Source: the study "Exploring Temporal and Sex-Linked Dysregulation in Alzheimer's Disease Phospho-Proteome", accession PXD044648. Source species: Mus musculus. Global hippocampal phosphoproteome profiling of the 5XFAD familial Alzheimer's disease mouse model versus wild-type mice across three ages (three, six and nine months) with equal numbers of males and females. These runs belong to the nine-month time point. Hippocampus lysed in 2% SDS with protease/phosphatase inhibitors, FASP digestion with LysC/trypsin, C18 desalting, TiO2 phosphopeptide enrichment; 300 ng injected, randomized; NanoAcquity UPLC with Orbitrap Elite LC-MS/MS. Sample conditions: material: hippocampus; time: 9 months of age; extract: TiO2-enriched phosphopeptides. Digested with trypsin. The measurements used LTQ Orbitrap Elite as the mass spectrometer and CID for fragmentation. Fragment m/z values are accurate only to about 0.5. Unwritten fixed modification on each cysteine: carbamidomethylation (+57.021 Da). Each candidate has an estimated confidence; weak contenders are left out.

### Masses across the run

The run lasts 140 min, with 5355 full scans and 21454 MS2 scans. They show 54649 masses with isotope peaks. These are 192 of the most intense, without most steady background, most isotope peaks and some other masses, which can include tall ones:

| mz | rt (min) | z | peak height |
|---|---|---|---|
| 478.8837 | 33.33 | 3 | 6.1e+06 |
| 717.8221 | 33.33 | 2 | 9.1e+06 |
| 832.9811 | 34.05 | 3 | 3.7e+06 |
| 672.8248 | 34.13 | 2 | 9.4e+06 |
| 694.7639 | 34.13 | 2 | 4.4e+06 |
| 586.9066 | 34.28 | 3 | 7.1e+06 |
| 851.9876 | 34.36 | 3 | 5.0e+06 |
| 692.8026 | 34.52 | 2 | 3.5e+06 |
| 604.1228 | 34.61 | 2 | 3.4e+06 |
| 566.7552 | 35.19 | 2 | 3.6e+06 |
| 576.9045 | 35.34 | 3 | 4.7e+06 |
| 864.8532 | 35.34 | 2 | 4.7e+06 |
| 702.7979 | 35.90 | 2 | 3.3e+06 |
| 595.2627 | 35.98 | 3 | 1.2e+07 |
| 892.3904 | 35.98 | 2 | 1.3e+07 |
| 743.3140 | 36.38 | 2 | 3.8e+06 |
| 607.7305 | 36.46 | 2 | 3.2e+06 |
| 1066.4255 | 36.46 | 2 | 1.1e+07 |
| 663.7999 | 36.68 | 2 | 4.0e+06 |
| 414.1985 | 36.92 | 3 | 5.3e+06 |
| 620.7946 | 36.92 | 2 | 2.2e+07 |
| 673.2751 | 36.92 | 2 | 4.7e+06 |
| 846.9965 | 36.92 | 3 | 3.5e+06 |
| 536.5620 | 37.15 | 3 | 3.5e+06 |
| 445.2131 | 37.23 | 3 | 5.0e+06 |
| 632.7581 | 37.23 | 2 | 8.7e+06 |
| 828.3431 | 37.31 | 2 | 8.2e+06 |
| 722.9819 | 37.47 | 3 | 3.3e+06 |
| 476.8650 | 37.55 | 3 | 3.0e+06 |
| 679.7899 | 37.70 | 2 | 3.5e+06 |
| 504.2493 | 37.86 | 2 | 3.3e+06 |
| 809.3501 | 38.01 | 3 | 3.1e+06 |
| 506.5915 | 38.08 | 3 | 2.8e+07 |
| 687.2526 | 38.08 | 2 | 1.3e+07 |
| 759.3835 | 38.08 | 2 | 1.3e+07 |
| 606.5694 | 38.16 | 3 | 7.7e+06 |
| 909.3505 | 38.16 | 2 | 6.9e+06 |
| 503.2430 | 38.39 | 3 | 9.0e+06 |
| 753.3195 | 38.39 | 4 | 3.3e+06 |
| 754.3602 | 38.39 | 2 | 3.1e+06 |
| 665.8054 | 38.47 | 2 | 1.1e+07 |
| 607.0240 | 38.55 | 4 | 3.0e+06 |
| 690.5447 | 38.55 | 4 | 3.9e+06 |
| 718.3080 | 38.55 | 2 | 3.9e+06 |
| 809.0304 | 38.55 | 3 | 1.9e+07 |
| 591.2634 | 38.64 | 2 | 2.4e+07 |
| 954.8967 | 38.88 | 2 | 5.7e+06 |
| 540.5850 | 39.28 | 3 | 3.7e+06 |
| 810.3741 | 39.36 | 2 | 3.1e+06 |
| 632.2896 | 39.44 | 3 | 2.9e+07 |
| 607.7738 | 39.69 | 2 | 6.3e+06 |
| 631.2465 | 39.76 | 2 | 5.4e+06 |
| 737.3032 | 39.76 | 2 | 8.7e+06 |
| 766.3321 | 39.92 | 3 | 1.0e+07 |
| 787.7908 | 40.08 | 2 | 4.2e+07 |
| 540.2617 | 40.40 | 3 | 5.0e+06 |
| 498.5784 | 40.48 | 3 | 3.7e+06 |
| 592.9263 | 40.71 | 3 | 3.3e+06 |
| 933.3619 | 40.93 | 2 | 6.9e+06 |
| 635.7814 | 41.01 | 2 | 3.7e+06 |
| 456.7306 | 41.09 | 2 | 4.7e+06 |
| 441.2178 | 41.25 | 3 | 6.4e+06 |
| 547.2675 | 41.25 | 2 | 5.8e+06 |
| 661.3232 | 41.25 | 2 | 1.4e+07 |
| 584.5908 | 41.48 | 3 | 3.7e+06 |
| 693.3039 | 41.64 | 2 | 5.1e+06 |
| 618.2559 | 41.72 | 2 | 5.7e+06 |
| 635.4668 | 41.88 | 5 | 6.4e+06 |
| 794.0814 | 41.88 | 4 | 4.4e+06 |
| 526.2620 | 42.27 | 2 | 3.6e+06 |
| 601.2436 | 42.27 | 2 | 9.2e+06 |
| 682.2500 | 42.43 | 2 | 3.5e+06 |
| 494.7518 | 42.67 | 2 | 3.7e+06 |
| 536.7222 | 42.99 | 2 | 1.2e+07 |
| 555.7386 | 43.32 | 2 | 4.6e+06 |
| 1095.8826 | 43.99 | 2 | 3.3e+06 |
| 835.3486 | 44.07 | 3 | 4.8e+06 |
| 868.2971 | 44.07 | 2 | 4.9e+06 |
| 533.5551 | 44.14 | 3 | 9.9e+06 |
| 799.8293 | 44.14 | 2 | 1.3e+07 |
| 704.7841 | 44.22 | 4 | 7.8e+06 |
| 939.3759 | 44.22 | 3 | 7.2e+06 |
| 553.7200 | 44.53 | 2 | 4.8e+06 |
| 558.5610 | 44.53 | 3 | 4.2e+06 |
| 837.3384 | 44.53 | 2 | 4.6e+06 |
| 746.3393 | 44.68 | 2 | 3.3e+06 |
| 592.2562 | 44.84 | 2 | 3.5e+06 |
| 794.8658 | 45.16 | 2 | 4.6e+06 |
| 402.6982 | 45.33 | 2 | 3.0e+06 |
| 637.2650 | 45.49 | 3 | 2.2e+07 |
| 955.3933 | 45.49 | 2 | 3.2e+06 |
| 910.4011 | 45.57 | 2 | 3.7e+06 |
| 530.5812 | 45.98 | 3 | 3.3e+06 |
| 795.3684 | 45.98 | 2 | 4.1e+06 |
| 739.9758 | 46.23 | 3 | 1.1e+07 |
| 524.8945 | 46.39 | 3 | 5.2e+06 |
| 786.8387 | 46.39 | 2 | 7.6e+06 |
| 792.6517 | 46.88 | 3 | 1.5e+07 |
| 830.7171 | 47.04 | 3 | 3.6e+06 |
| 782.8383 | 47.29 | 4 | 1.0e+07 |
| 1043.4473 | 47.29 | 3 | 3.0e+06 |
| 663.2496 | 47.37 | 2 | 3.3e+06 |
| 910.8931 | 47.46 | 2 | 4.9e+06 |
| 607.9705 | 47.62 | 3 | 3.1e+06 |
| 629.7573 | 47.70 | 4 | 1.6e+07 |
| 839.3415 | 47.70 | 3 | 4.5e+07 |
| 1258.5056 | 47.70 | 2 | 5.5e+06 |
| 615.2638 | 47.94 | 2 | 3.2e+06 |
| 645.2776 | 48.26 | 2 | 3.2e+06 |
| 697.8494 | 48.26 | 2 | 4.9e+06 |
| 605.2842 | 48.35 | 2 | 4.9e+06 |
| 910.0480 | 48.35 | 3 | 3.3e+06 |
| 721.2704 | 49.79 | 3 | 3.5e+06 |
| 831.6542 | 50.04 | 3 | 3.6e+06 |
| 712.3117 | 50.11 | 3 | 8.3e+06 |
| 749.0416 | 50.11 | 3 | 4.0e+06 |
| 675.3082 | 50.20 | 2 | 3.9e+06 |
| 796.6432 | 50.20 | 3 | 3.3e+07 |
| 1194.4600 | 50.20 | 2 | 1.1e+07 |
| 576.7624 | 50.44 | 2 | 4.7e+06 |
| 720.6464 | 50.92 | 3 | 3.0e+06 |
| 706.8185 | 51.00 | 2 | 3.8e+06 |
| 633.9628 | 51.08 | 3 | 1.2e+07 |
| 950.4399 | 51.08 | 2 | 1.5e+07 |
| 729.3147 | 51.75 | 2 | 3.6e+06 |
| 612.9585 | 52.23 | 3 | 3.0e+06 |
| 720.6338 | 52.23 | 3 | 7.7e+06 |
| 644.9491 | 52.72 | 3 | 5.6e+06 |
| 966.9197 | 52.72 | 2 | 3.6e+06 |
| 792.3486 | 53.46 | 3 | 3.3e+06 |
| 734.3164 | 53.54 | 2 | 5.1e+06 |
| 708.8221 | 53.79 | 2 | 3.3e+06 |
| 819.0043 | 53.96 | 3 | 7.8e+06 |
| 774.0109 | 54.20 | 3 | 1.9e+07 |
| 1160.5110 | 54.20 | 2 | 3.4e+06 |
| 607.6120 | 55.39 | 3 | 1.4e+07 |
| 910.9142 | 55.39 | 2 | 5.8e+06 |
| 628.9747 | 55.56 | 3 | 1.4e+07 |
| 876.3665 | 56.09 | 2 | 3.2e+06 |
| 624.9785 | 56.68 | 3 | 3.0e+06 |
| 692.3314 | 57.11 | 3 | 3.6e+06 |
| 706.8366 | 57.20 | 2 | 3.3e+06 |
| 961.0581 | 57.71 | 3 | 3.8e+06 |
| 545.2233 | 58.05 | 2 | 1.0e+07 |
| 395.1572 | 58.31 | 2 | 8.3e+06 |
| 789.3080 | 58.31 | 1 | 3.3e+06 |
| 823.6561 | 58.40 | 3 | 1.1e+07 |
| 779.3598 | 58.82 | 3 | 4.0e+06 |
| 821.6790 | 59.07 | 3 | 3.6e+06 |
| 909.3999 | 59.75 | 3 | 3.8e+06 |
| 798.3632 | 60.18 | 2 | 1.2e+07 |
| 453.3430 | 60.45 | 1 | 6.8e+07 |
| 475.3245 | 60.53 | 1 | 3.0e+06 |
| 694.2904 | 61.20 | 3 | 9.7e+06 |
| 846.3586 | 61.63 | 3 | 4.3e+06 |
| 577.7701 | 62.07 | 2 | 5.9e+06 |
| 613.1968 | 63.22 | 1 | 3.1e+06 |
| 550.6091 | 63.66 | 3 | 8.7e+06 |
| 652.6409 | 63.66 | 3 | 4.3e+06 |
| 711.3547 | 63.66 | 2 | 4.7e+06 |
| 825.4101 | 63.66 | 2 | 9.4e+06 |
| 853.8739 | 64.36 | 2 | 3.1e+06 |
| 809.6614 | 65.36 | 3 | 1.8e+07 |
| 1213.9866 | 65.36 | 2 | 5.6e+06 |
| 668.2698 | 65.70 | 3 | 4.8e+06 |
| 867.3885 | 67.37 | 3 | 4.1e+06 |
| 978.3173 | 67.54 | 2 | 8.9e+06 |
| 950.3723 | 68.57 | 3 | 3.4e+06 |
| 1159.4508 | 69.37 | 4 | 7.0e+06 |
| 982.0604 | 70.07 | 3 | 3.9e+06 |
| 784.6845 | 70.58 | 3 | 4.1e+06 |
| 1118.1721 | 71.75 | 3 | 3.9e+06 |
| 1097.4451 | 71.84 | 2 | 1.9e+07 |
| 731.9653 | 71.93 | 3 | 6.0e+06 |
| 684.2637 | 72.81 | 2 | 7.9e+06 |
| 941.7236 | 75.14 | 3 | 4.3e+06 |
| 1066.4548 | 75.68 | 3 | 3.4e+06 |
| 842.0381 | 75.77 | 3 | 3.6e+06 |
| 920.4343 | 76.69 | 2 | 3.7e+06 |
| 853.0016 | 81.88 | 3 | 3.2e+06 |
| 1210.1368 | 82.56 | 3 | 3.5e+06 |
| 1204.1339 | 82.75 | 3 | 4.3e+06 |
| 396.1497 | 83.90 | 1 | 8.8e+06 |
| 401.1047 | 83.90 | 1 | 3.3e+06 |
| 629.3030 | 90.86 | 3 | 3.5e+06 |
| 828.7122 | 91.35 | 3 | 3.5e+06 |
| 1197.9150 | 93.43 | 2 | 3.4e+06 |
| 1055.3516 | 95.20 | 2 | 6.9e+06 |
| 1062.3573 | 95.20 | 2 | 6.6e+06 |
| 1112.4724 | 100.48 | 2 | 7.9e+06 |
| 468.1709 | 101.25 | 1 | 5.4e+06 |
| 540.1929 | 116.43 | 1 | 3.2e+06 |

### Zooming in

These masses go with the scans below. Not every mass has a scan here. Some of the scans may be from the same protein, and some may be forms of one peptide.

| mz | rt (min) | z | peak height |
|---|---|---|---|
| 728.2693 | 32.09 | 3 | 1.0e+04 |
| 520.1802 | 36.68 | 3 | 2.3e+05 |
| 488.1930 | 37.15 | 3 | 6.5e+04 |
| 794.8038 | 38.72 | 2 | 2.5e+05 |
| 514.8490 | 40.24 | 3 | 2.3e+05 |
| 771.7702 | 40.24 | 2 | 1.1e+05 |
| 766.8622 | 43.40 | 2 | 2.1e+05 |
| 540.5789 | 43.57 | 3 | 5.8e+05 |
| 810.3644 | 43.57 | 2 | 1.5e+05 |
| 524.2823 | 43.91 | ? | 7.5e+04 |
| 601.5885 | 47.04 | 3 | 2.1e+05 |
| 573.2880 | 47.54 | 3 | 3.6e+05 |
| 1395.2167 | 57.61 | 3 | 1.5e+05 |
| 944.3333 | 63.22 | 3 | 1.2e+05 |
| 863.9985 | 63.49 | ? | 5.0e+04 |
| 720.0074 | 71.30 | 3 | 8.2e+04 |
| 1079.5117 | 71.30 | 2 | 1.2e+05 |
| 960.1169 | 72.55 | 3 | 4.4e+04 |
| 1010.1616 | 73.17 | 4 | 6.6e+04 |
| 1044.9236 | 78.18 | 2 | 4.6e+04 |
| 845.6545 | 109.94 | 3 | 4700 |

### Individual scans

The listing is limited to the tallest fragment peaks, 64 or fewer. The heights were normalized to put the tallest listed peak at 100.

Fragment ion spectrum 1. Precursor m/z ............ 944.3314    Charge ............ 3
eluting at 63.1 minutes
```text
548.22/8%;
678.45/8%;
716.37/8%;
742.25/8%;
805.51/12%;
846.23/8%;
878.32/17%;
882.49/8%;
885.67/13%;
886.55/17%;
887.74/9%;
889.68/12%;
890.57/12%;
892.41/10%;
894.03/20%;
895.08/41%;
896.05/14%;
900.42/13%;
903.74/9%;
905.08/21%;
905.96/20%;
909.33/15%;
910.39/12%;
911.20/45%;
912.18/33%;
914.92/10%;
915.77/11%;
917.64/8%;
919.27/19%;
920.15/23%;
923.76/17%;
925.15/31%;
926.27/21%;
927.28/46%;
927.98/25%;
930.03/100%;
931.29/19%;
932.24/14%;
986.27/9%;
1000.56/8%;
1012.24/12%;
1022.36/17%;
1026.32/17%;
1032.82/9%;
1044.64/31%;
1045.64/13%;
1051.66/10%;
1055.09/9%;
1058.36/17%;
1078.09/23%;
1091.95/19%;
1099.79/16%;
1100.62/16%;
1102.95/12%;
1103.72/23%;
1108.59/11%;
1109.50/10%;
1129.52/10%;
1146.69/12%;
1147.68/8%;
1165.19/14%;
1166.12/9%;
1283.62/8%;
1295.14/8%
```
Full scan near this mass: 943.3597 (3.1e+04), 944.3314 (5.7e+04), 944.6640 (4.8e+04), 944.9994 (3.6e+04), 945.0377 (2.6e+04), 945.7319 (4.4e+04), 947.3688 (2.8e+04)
Sequence: not identified

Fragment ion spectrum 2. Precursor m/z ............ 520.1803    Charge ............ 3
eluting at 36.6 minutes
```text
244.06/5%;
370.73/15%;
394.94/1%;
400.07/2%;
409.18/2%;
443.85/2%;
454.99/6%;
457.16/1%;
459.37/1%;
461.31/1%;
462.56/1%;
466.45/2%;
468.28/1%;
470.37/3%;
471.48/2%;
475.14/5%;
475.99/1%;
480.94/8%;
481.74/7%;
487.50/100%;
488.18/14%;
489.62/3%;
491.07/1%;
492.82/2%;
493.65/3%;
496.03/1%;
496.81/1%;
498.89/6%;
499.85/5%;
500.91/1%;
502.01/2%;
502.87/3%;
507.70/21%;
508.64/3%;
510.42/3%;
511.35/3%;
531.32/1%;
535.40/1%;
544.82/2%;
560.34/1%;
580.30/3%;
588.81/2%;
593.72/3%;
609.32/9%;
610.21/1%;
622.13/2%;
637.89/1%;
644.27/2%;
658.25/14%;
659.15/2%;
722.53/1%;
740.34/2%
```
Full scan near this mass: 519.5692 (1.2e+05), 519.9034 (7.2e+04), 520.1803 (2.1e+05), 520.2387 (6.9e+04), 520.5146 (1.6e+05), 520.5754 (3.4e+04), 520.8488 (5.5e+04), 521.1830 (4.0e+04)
Sequence: M(+15.99)HDS(+79.97)HLS(+79.97)SDEPK
Certainty: possible
Competing matches: M(+15.99)HDS(+79.97)HLSS(+79.97)DEPK, unlikely
Fragments explained for the first candidate:
mz,ion
244.06,y2
487.50,prec-H3PO4+++
488.18,y4
492.82,b7++
544.82,b9-H3PO4++
580.30,y9++
593.72,b9++
609.32,b10-H3PO4++
658.25,b10++

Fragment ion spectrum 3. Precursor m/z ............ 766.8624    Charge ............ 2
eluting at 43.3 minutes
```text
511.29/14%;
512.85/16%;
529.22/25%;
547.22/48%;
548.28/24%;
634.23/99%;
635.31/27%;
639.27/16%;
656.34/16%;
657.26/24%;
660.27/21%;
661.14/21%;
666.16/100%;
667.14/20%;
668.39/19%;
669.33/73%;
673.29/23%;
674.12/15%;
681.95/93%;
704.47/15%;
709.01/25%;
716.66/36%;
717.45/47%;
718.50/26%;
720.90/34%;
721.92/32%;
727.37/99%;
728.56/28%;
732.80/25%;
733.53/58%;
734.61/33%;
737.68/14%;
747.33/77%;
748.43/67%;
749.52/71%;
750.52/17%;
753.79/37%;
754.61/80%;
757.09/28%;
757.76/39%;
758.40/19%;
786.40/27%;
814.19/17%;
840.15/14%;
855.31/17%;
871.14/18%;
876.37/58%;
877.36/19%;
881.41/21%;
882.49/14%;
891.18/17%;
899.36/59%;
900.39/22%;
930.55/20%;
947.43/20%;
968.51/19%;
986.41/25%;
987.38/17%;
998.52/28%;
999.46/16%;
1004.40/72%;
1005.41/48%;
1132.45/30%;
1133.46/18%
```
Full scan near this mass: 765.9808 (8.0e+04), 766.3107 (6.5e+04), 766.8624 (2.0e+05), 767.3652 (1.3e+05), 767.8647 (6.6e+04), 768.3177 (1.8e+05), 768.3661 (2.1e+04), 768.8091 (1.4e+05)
Sequence: AVTEQGAELSNEER
Certainty: confident
Competing matches: n/a
Peaks accounted for:
mz,ion
511.29,b5-H2O
529.22,b5
547.22,y4
634.23,y5
635.31,y5 13C
639.27,b7-H2O
657.26,b7
681.95,y12++
747.33,y6
757.76,prec-H2O++
786.40,b8
876.37,y7
877.36,y7 13C
881.41,b9-H2O
882.49,b9-H2O 13C
899.36,b9
900.39,b9 13C
947.43,y8
968.51,b10-H2O
986.41,b10
1004.40,y9
1005.41,y9 13C
1132.45,y10
1133.46,y10 13C

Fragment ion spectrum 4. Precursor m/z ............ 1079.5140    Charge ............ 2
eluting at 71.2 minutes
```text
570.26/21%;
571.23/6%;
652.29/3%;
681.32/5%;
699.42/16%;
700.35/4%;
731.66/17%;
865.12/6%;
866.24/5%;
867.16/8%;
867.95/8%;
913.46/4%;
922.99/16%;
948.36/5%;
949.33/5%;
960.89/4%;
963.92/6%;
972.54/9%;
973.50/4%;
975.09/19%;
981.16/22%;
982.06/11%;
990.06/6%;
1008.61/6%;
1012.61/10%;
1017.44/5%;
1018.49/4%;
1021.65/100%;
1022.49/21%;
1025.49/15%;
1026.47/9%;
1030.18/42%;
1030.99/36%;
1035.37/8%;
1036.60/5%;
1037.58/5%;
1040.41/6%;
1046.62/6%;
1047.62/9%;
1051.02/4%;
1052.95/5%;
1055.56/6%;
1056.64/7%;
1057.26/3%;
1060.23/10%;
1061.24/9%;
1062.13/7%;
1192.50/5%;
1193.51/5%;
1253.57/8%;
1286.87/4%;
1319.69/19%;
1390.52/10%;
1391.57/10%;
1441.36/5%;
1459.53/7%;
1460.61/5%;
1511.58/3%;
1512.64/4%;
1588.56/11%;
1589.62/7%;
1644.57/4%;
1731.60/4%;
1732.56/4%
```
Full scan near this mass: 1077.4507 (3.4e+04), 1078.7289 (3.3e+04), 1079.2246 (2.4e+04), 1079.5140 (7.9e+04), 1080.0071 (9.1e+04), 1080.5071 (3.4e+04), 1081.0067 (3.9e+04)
Sequence: TLVLSSS(+79.97)PTS(+79.97)PTQEPLAAAK
Certainty: possible
Competing matches: TLVLSS(+79.97)SPTS(+79.97)PTQEPLAAAK, unlikely; TLVLS(+79.97)SSPTS(+79.97)PTQEPLAAAK, unlikely
Fragments explained for the first candidate:
mz,ion
570.26,y6
571.23,y6 13C
681.32,y7-H2O
699.42,y7
700.35,y7 13C
922.99,y17++
948.36,b9-H2O
972.54,y18++
1025.49,y10
1026.47,y10 13C
1030.18,prec-H3PO4++
1035.37,b10-H3PO4
1192.50,y11
1193.51,y11 13C
1390.52,y13
1391.57,y13 13C
1588.56,b14
1589.62,b14 13C
1644.57,y15
1731.60,y16
1732.56,y16 13C

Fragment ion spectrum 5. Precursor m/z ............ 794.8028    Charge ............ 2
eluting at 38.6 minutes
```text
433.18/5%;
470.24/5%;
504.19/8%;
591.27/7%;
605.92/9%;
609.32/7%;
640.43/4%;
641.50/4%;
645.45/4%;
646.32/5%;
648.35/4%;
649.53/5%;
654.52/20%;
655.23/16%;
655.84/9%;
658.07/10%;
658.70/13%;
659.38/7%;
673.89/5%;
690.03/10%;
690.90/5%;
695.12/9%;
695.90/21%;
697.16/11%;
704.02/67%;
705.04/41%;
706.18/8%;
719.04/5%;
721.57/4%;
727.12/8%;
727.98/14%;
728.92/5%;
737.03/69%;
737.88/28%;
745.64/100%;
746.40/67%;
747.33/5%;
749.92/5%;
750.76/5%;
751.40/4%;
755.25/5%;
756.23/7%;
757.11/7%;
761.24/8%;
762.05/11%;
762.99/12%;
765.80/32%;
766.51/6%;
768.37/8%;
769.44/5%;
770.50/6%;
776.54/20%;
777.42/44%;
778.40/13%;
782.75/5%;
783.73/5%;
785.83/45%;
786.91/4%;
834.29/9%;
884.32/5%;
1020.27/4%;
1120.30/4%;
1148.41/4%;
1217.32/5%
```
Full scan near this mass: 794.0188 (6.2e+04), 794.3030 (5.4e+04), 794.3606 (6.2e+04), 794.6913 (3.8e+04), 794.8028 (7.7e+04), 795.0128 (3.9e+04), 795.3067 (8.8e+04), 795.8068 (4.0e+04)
Sequence: ELESS(+79.97)EEGGSAEER
Certainty: possible
Competing matches: ELES(+79.97)SEEGGSAEER, unlikely
Fragments explained for the first candidate:
mz,ion
433.18,y3
504.19,y4
591.27,y5
648.35,y6
673.89,y12++
727.12,a6
745.64,prec-H3PO4++
755.25,b6
785.83,prec-H2O++
834.29,y8
884.32,b7
1217.32,y11

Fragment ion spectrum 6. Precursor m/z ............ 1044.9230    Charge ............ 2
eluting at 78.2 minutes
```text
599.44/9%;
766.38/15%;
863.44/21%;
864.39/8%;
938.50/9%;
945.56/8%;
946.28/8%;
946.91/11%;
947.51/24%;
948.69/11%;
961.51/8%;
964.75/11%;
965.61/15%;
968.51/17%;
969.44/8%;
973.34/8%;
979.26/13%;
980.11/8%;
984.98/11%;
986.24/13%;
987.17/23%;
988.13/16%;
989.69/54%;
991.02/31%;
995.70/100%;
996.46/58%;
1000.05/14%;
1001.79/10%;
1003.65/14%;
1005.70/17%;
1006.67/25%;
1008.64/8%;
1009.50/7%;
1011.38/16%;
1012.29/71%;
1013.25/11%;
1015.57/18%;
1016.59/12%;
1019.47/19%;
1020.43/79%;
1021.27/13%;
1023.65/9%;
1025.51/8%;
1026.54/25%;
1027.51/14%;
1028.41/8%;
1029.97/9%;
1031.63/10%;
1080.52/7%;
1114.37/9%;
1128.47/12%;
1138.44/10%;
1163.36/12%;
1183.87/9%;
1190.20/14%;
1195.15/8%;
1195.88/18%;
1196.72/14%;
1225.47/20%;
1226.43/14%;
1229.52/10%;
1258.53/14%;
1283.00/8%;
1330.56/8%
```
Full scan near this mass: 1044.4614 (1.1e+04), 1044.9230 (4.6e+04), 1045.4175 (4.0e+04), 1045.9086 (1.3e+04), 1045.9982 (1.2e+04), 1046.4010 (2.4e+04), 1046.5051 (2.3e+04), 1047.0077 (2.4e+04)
Sequence: S(+79.97)PPEMLESDCPS(+79.97)PLELK
Certainty: probable
Competing matches: n/a
Peaks accounted for:
mz,ion
599.44,y5
766.38,y6 or b7-H3PO4
863.44,y7
961.51,y16++
968.51,b9-H3PO4
969.44,b9-H3PO4 13C
995.70,prec-H3PO4++
1023.65,y8
1128.47,b10-H3PO4
1138.44,y9
1225.47,y10 or b11-H3PO4

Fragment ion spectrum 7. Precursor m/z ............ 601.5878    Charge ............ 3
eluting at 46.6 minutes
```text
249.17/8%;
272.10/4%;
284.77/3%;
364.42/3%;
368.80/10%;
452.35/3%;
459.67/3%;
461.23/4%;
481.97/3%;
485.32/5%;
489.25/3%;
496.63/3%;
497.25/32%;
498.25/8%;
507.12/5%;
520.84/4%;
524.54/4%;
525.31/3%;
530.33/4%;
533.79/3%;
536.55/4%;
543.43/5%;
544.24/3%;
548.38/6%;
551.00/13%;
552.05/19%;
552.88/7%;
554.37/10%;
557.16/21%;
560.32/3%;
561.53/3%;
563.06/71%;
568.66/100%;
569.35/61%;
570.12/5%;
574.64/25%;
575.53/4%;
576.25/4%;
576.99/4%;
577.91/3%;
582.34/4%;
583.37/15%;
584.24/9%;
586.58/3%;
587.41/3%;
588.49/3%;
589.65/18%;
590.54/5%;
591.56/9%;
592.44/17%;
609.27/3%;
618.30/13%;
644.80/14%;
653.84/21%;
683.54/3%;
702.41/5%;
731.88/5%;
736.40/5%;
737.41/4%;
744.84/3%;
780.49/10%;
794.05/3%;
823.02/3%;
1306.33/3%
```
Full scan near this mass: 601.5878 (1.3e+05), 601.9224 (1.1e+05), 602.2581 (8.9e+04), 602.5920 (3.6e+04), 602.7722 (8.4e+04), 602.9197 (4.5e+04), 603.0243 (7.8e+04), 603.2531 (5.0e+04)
Sequence: ENPPS(+79.97)PPTS(+79.97)PAAPQPR
Certainty: likely
Competing matches: ENPPSPPT(+79.97)S(+79.97)PAAPQPR, unlikely; ENPPS(+79.97)PPT(+79.97)SPAAPQPR, unlikely
Fragments explained for the first candidate:
mz,ion
249.17,y4++
272.10,y2
284.77,y5++
368.80,y7++
452.35,y8++
485.32,b9-H3PO4++
497.25,y4
498.25,y4 13C
507.12,b5-H3PO4
533.79,b10-H3PO4++
551.00,y11-H3PO4++ or y10++
569.35,prec-H3PO4+++
618.30,b11++
644.80,b12-H2O++
653.84,b12++
736.40,y7
780.49,y14++
1306.33,b12

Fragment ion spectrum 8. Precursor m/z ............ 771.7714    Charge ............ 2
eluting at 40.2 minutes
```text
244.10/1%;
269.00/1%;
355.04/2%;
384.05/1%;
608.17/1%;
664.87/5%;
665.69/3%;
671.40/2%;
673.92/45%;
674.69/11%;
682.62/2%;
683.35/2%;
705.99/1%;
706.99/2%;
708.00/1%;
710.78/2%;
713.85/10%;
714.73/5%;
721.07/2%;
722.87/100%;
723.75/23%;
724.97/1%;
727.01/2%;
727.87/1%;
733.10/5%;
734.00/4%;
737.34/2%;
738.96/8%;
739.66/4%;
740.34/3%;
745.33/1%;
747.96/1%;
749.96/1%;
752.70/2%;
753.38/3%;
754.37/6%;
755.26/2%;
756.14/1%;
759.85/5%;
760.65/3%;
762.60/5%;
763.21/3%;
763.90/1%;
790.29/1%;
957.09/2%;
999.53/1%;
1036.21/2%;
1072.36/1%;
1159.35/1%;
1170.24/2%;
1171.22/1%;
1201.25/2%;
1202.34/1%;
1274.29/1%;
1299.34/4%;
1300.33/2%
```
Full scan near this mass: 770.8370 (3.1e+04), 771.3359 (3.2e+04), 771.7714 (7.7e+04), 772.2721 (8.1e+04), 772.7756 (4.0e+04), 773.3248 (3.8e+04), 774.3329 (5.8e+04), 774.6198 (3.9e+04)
Sequence: MHDSHLS(+79.97)S(+79.97)DEPK
Certainty: probable
Competing matches: MHDS(+79.97)HLSS(+79.97)DEPK, unlikely
Fragments explained for the first candidate:
mz,ion
721.07,b6
722.87,prec-H3PO4++
790.29,b7-H3PO4
1072.36,b9-H3PO4
1170.24,b9
1171.22,b9 13C
1201.25,b10-H3PO4
1202.34,b10-H3PO4 13C
1299.34,b10
1300.33,b10 13C

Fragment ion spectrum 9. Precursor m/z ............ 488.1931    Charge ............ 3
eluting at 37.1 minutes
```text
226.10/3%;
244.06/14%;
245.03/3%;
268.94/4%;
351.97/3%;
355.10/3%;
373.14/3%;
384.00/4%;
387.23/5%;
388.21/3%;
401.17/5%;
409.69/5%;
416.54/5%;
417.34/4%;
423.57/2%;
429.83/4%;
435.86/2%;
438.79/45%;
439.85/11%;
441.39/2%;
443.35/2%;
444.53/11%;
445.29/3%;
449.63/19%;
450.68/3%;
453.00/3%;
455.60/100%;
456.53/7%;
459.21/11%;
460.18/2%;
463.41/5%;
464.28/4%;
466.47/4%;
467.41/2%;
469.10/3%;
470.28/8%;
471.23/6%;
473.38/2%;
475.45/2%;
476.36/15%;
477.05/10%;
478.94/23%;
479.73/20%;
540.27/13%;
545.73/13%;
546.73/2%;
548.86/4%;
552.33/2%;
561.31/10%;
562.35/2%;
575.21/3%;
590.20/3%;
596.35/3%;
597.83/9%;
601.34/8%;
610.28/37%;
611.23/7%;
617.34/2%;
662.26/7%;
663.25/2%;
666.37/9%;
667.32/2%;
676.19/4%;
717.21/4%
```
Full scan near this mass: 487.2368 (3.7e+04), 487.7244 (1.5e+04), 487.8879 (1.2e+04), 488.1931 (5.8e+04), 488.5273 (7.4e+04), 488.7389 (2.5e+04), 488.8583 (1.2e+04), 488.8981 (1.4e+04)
Sequence: MHDS(+79.97)HLSSDEPK
Certainty: confident
Competing matches: n/a
Peaks accounted for:
mz,ion
244.06,y2
373.14,y3
444.53,b7++ or y11+++
455.60,prec-H3PO4+++
470.28,y4-H2O
540.27,y9++
545.73,b9++
561.31,b10-H3PO4++
575.21,y5
590.20,b5-H3PO4
597.83,y10++
610.28,b10++
662.26,y6
663.25,y6 13C
666.37,y11++

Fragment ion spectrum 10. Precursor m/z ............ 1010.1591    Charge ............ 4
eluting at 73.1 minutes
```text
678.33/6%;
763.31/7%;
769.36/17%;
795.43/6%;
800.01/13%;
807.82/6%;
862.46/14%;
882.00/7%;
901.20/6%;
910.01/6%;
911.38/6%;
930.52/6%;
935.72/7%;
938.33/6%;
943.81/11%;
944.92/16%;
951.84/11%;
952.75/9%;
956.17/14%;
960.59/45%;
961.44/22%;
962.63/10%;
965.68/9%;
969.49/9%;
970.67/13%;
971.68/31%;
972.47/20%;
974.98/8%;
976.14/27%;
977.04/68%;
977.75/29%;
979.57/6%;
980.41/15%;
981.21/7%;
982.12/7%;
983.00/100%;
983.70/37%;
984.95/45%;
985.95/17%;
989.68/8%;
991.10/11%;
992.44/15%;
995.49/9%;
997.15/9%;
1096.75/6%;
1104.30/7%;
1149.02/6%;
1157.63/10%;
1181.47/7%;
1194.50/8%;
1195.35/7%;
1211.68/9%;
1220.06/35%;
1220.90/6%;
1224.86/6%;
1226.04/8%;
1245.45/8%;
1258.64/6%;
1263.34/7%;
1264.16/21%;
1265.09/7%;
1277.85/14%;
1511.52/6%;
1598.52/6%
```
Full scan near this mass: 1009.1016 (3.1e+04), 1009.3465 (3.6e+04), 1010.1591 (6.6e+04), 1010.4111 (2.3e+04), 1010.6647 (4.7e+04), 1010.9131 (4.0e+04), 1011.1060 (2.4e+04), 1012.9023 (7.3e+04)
Sequence: AASGITNQMSIDELS(+79.97)PCEEEAPSSPAEDEHNQNGNLD via the M+1 peak
Certainty: unlikely
Competing matches: AASGITNQMS(+79.97)IDELSPCEEEAPSSPAEDEHNQNGNLD via the M+1 peak, unlikely; AAS(+79.97)GITNQMSIDELSPCEEEAPSSPAEDEHNQNGNLD via the M+1 peak, unlikely; AASGIT(+79.97)NQMSIDELSPCEEEAPSSPAEDEHNQNGNLD via the M+1 peak, unlikely
Fragments explained for the first candidate:
mz,ion
678.33,y12++
862.46,y16++
911.38,y8
943.81,b18-H3PO4++
983.70,b18-H2O++
1157.63,b21++
1220.06,y22++

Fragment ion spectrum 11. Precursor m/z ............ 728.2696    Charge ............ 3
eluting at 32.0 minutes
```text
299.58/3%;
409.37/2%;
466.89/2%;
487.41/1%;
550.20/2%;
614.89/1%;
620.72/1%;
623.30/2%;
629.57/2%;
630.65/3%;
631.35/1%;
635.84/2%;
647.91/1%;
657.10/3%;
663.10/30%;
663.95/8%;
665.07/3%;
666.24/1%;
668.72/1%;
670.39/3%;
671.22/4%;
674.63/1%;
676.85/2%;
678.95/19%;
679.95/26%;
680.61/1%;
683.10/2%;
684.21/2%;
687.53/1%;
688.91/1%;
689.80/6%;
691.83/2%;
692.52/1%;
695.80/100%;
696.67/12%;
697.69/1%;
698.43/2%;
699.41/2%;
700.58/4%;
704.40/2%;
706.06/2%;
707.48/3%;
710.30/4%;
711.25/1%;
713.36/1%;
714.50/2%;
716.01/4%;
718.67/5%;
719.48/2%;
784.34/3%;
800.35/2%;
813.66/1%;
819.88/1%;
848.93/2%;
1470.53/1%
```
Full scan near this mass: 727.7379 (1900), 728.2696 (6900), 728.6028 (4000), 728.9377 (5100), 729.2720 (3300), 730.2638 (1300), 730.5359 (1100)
Sequence: SGRQES(+79.97)DEDS(+79.97)DSDQPSRK
Certainty: possible
Competing matches: S(+79.97)GRQESDEDS(+79.97)DSDQPSRK, unlikely
Fragments explained for the first candidate:
mz,ion
550.20,y9++
663.10,y11-H2O++
679.95,b17+++
695.80,prec-H3PO4+++
699.41,y17+++
1470.53,b13-H3PO4

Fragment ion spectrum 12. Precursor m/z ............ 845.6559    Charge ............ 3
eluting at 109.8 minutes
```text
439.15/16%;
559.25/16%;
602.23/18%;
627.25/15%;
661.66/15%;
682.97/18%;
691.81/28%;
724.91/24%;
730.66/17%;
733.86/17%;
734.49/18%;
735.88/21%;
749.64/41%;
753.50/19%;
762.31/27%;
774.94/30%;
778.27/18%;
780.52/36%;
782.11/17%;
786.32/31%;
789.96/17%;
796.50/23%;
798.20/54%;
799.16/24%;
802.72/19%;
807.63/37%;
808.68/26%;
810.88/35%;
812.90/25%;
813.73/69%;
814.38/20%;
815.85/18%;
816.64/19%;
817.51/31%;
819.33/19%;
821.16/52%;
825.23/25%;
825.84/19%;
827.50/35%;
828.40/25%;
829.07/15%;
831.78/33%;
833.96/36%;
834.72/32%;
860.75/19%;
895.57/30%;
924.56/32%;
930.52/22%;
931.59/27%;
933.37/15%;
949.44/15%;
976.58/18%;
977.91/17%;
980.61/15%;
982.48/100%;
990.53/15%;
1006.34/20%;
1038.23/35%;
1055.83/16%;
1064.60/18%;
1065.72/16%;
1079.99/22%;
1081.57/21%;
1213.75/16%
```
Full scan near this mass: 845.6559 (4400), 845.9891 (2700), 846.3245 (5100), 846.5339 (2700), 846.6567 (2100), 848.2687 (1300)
Sequence: DNLTLWTSDS(+79.97)AGEECDAAEGAEN
Certainty: unlikely
Competing matches: DNLTLWTS(+79.97)DSAGEECDAAEGAEN, unlikely; DNLT(+79.97)LWTSDSAGEECDAAEGAEN, unlikely
Fragments explained for the first candidate:
mz,ion
735.88,b13++
924.56,b17-H3PO4++
931.59,b8
1064.60,b19-H2O++

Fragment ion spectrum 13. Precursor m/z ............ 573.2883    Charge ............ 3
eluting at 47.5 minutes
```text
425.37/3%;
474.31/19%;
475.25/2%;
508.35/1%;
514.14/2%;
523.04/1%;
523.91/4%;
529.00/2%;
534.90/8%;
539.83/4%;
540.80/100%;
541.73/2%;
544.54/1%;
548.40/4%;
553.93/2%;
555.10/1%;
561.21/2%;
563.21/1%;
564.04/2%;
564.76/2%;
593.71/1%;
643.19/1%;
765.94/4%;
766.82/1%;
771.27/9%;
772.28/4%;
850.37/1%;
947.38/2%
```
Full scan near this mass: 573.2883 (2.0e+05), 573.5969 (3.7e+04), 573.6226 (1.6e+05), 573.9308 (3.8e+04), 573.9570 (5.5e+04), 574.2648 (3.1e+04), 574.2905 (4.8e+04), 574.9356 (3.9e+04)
Sequence: RLEDEQPPTLS(+79.97)PKK
Certainty: likely
Competing matches: RLEDEQPPT(+79.97)LSPKK, unlikely
Fragments explained for the first candidate:
mz,ion
474.31,y8++ or b8-H2O++
514.14,b4
540.80,prec-H3PO4+++
771.27,b6

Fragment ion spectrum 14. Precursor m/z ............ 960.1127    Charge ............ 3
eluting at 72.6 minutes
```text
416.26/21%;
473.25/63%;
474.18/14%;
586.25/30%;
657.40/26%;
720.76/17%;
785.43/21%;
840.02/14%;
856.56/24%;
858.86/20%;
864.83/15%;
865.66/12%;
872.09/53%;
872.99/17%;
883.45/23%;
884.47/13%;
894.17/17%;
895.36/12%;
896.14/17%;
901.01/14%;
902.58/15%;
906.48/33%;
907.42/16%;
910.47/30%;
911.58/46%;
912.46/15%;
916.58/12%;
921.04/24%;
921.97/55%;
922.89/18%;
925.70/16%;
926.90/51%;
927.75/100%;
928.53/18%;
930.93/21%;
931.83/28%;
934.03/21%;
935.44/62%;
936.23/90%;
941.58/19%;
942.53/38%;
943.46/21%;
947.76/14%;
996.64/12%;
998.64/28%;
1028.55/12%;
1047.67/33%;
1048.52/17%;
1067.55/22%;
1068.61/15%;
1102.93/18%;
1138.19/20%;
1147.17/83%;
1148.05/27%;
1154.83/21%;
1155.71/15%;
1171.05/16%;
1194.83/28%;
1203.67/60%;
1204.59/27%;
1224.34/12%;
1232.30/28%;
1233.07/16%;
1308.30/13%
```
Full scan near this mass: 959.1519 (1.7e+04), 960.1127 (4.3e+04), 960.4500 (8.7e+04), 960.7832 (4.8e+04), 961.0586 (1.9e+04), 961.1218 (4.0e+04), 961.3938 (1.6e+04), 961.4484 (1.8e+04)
Sequence: SAEPLANTVLAS(+79.97)ETEEEGNAQALGPTAK
Certainty: likely
Competing matches: SAEPLANTVLASET(+79.97)EEEGNAQALGPTAK, unlikely
Fragments explained for the first candidate:
mz,ion
416.26,y4
473.25,y5
474.18,y5 13C
586.25,y6
657.40,y7
785.43,y8
856.56,y9
883.45,b9
884.47,b9 13C
906.48,y17++
927.75,prec-H3PO4+++
996.64,b10
998.64,y19++ or b20-H3PO4++
1047.67,b20++
1067.55,b11
1068.61,b11 13C
1138.19,b22-H2O++
1147.17,b22++
1203.67,b23++
1232.30,b24++

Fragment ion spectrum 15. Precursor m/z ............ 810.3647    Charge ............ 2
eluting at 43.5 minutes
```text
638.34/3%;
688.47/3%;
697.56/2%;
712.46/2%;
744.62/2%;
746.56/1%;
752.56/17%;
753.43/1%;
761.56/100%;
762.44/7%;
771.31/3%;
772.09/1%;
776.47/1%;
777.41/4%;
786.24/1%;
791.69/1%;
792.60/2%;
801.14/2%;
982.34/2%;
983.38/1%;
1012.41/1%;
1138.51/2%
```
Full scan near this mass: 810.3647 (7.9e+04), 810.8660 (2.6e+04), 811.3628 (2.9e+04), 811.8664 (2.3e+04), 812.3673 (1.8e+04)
Sequence: GMIIEHEGDRPAS(+79.97)K
Certainty: probable
Competing matches: n/a
Peaks accounted for:
mz,ion
638.34,y5
688.47,b13-H3PO4++
712.46,y7-H3PO4
761.56,prec-H3PO4++
982.34,b9
983.38,b9 13C

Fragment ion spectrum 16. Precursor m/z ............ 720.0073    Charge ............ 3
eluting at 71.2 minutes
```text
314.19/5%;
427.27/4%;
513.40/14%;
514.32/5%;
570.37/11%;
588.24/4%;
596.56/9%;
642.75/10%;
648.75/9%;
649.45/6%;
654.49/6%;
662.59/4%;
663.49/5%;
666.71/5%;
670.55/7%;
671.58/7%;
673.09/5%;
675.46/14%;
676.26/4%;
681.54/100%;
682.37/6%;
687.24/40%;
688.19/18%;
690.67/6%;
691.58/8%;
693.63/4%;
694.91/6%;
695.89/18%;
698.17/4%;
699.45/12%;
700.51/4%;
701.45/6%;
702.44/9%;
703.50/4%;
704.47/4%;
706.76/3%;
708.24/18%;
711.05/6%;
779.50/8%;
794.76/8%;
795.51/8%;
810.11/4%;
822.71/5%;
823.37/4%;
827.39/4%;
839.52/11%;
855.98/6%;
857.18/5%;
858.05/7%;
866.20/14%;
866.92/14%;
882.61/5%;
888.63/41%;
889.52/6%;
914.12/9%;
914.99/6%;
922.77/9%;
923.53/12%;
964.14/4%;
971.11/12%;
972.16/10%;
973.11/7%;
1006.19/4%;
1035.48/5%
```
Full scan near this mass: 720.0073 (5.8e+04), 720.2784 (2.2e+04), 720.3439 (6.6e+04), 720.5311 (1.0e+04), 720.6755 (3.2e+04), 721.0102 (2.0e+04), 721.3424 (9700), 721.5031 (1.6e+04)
Sequence: TLVLSSS(+79.97)PTS(+79.97)PTQEPLAAAK
Certainty: likely
Competing matches: TLVLSSSPT(+79.97)S(+79.97)PTQEPLAAAK, unlikely; TLVLSS(+79.97)SPTS(+79.97)PTQEPLAAAK, unlikely; TLVLSSS(+79.97)PT(+79.97)SPTQEPLAAAK, unlikely
Fragments explained for the first candidate:
mz,ion
314.19,b3
427.27,b4
513.40,y10++
570.37,y6
681.54,b13-H3PO4++
687.24,prec-H3PO4+++
695.89,y13++
699.45,y7
700.51,y7 13C
779.50,y14++
794.76,b14++ or b15-H3PO4++
827.39,y8
866.20,y16++
914.12,y17-H2O++
922.77,y17++
971.11,b18++
1035.48,b10-H3PO4

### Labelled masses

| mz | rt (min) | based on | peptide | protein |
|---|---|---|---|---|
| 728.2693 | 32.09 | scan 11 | SGRQES(+79.97)DEDS(+79.97)DSDQPSRK (only a guess) | Ctr9, if the peptide is right |
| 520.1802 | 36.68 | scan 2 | M(+15.99)HDS(+79.97)HLS(+79.97)SDEPK (site uncertain) | Slc1a2 |
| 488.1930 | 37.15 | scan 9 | MHDS(+79.97)HLSSDEPK | Slc1a2 |
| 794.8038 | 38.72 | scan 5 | ELESS(+79.97)EEGGSAEER (site uncertain) | Protein Njmu-R1 (Q9CYI0) |
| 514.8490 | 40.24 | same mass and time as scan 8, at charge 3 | MHDSHLS(+79.97)S(+79.97)DEPK (site uncertain) | Slc1a2 |
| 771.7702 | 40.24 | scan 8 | MHDSHLS(+79.97)S(+79.97)DEPK (site uncertain) | Slc1a2 |
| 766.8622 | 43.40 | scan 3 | AVTEQGAELSNEER | Ywhaq |
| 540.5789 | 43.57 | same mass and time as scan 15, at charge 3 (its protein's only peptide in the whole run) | GMIIEHEGDRPAS(+79.97)K | Slc8a1 (rests on one peptide) |
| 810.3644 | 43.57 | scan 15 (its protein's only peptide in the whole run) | GMIIEHEGDRPAS(+79.97)K | Slc8a1 (rests on one peptide) |
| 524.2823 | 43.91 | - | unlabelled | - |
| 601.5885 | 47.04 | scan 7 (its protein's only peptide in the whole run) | ENPPS(+79.97)PPTS(+79.97)PAAPQPR (site uncertain) | Sfr1 (rests on one peptide) |
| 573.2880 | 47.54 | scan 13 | RLEDEQPPTLS(+79.97)PKK (site uncertain) | Kcnma1 |
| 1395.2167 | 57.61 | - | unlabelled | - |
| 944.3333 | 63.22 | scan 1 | unlabelled | - |
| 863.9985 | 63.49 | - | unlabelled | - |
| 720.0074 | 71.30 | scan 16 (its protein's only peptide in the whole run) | TLVLSSS(+79.97)PTS(+79.97)PTQEPLAAAK (site uncertain) | Rab3ip (rests on one peptide) |
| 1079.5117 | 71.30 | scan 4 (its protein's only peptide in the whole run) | TLVLSSS(+79.97)PTS(+79.97)PTQEPLAAAK (site uncertain) | Rab3ip (rests on one peptide) |
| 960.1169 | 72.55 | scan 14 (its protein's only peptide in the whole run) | SAEPLANTVLAS(+79.97)ETEEEGNAQALGPTAK (site uncertain) | Tcof1 (rests on one peptide) |
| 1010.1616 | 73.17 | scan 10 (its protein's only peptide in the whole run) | AASGITNQMSIDELS(+79.97)PCEEEAPSSPAEDEHNQNGNLD via the M+1 peak (only a guess) | Pde1b, if the peptide is right (rests on one peptide) |
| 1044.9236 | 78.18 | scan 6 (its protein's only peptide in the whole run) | S(+79.97)PPEMLESDCPS(+79.97)PLELK | Pde1b (rests on one peptide) |
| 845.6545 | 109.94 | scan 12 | DNLTLWTSDS(+79.97)AGEECDAAEGAEN (only a guess) | Ywhaq, if the peptide is right |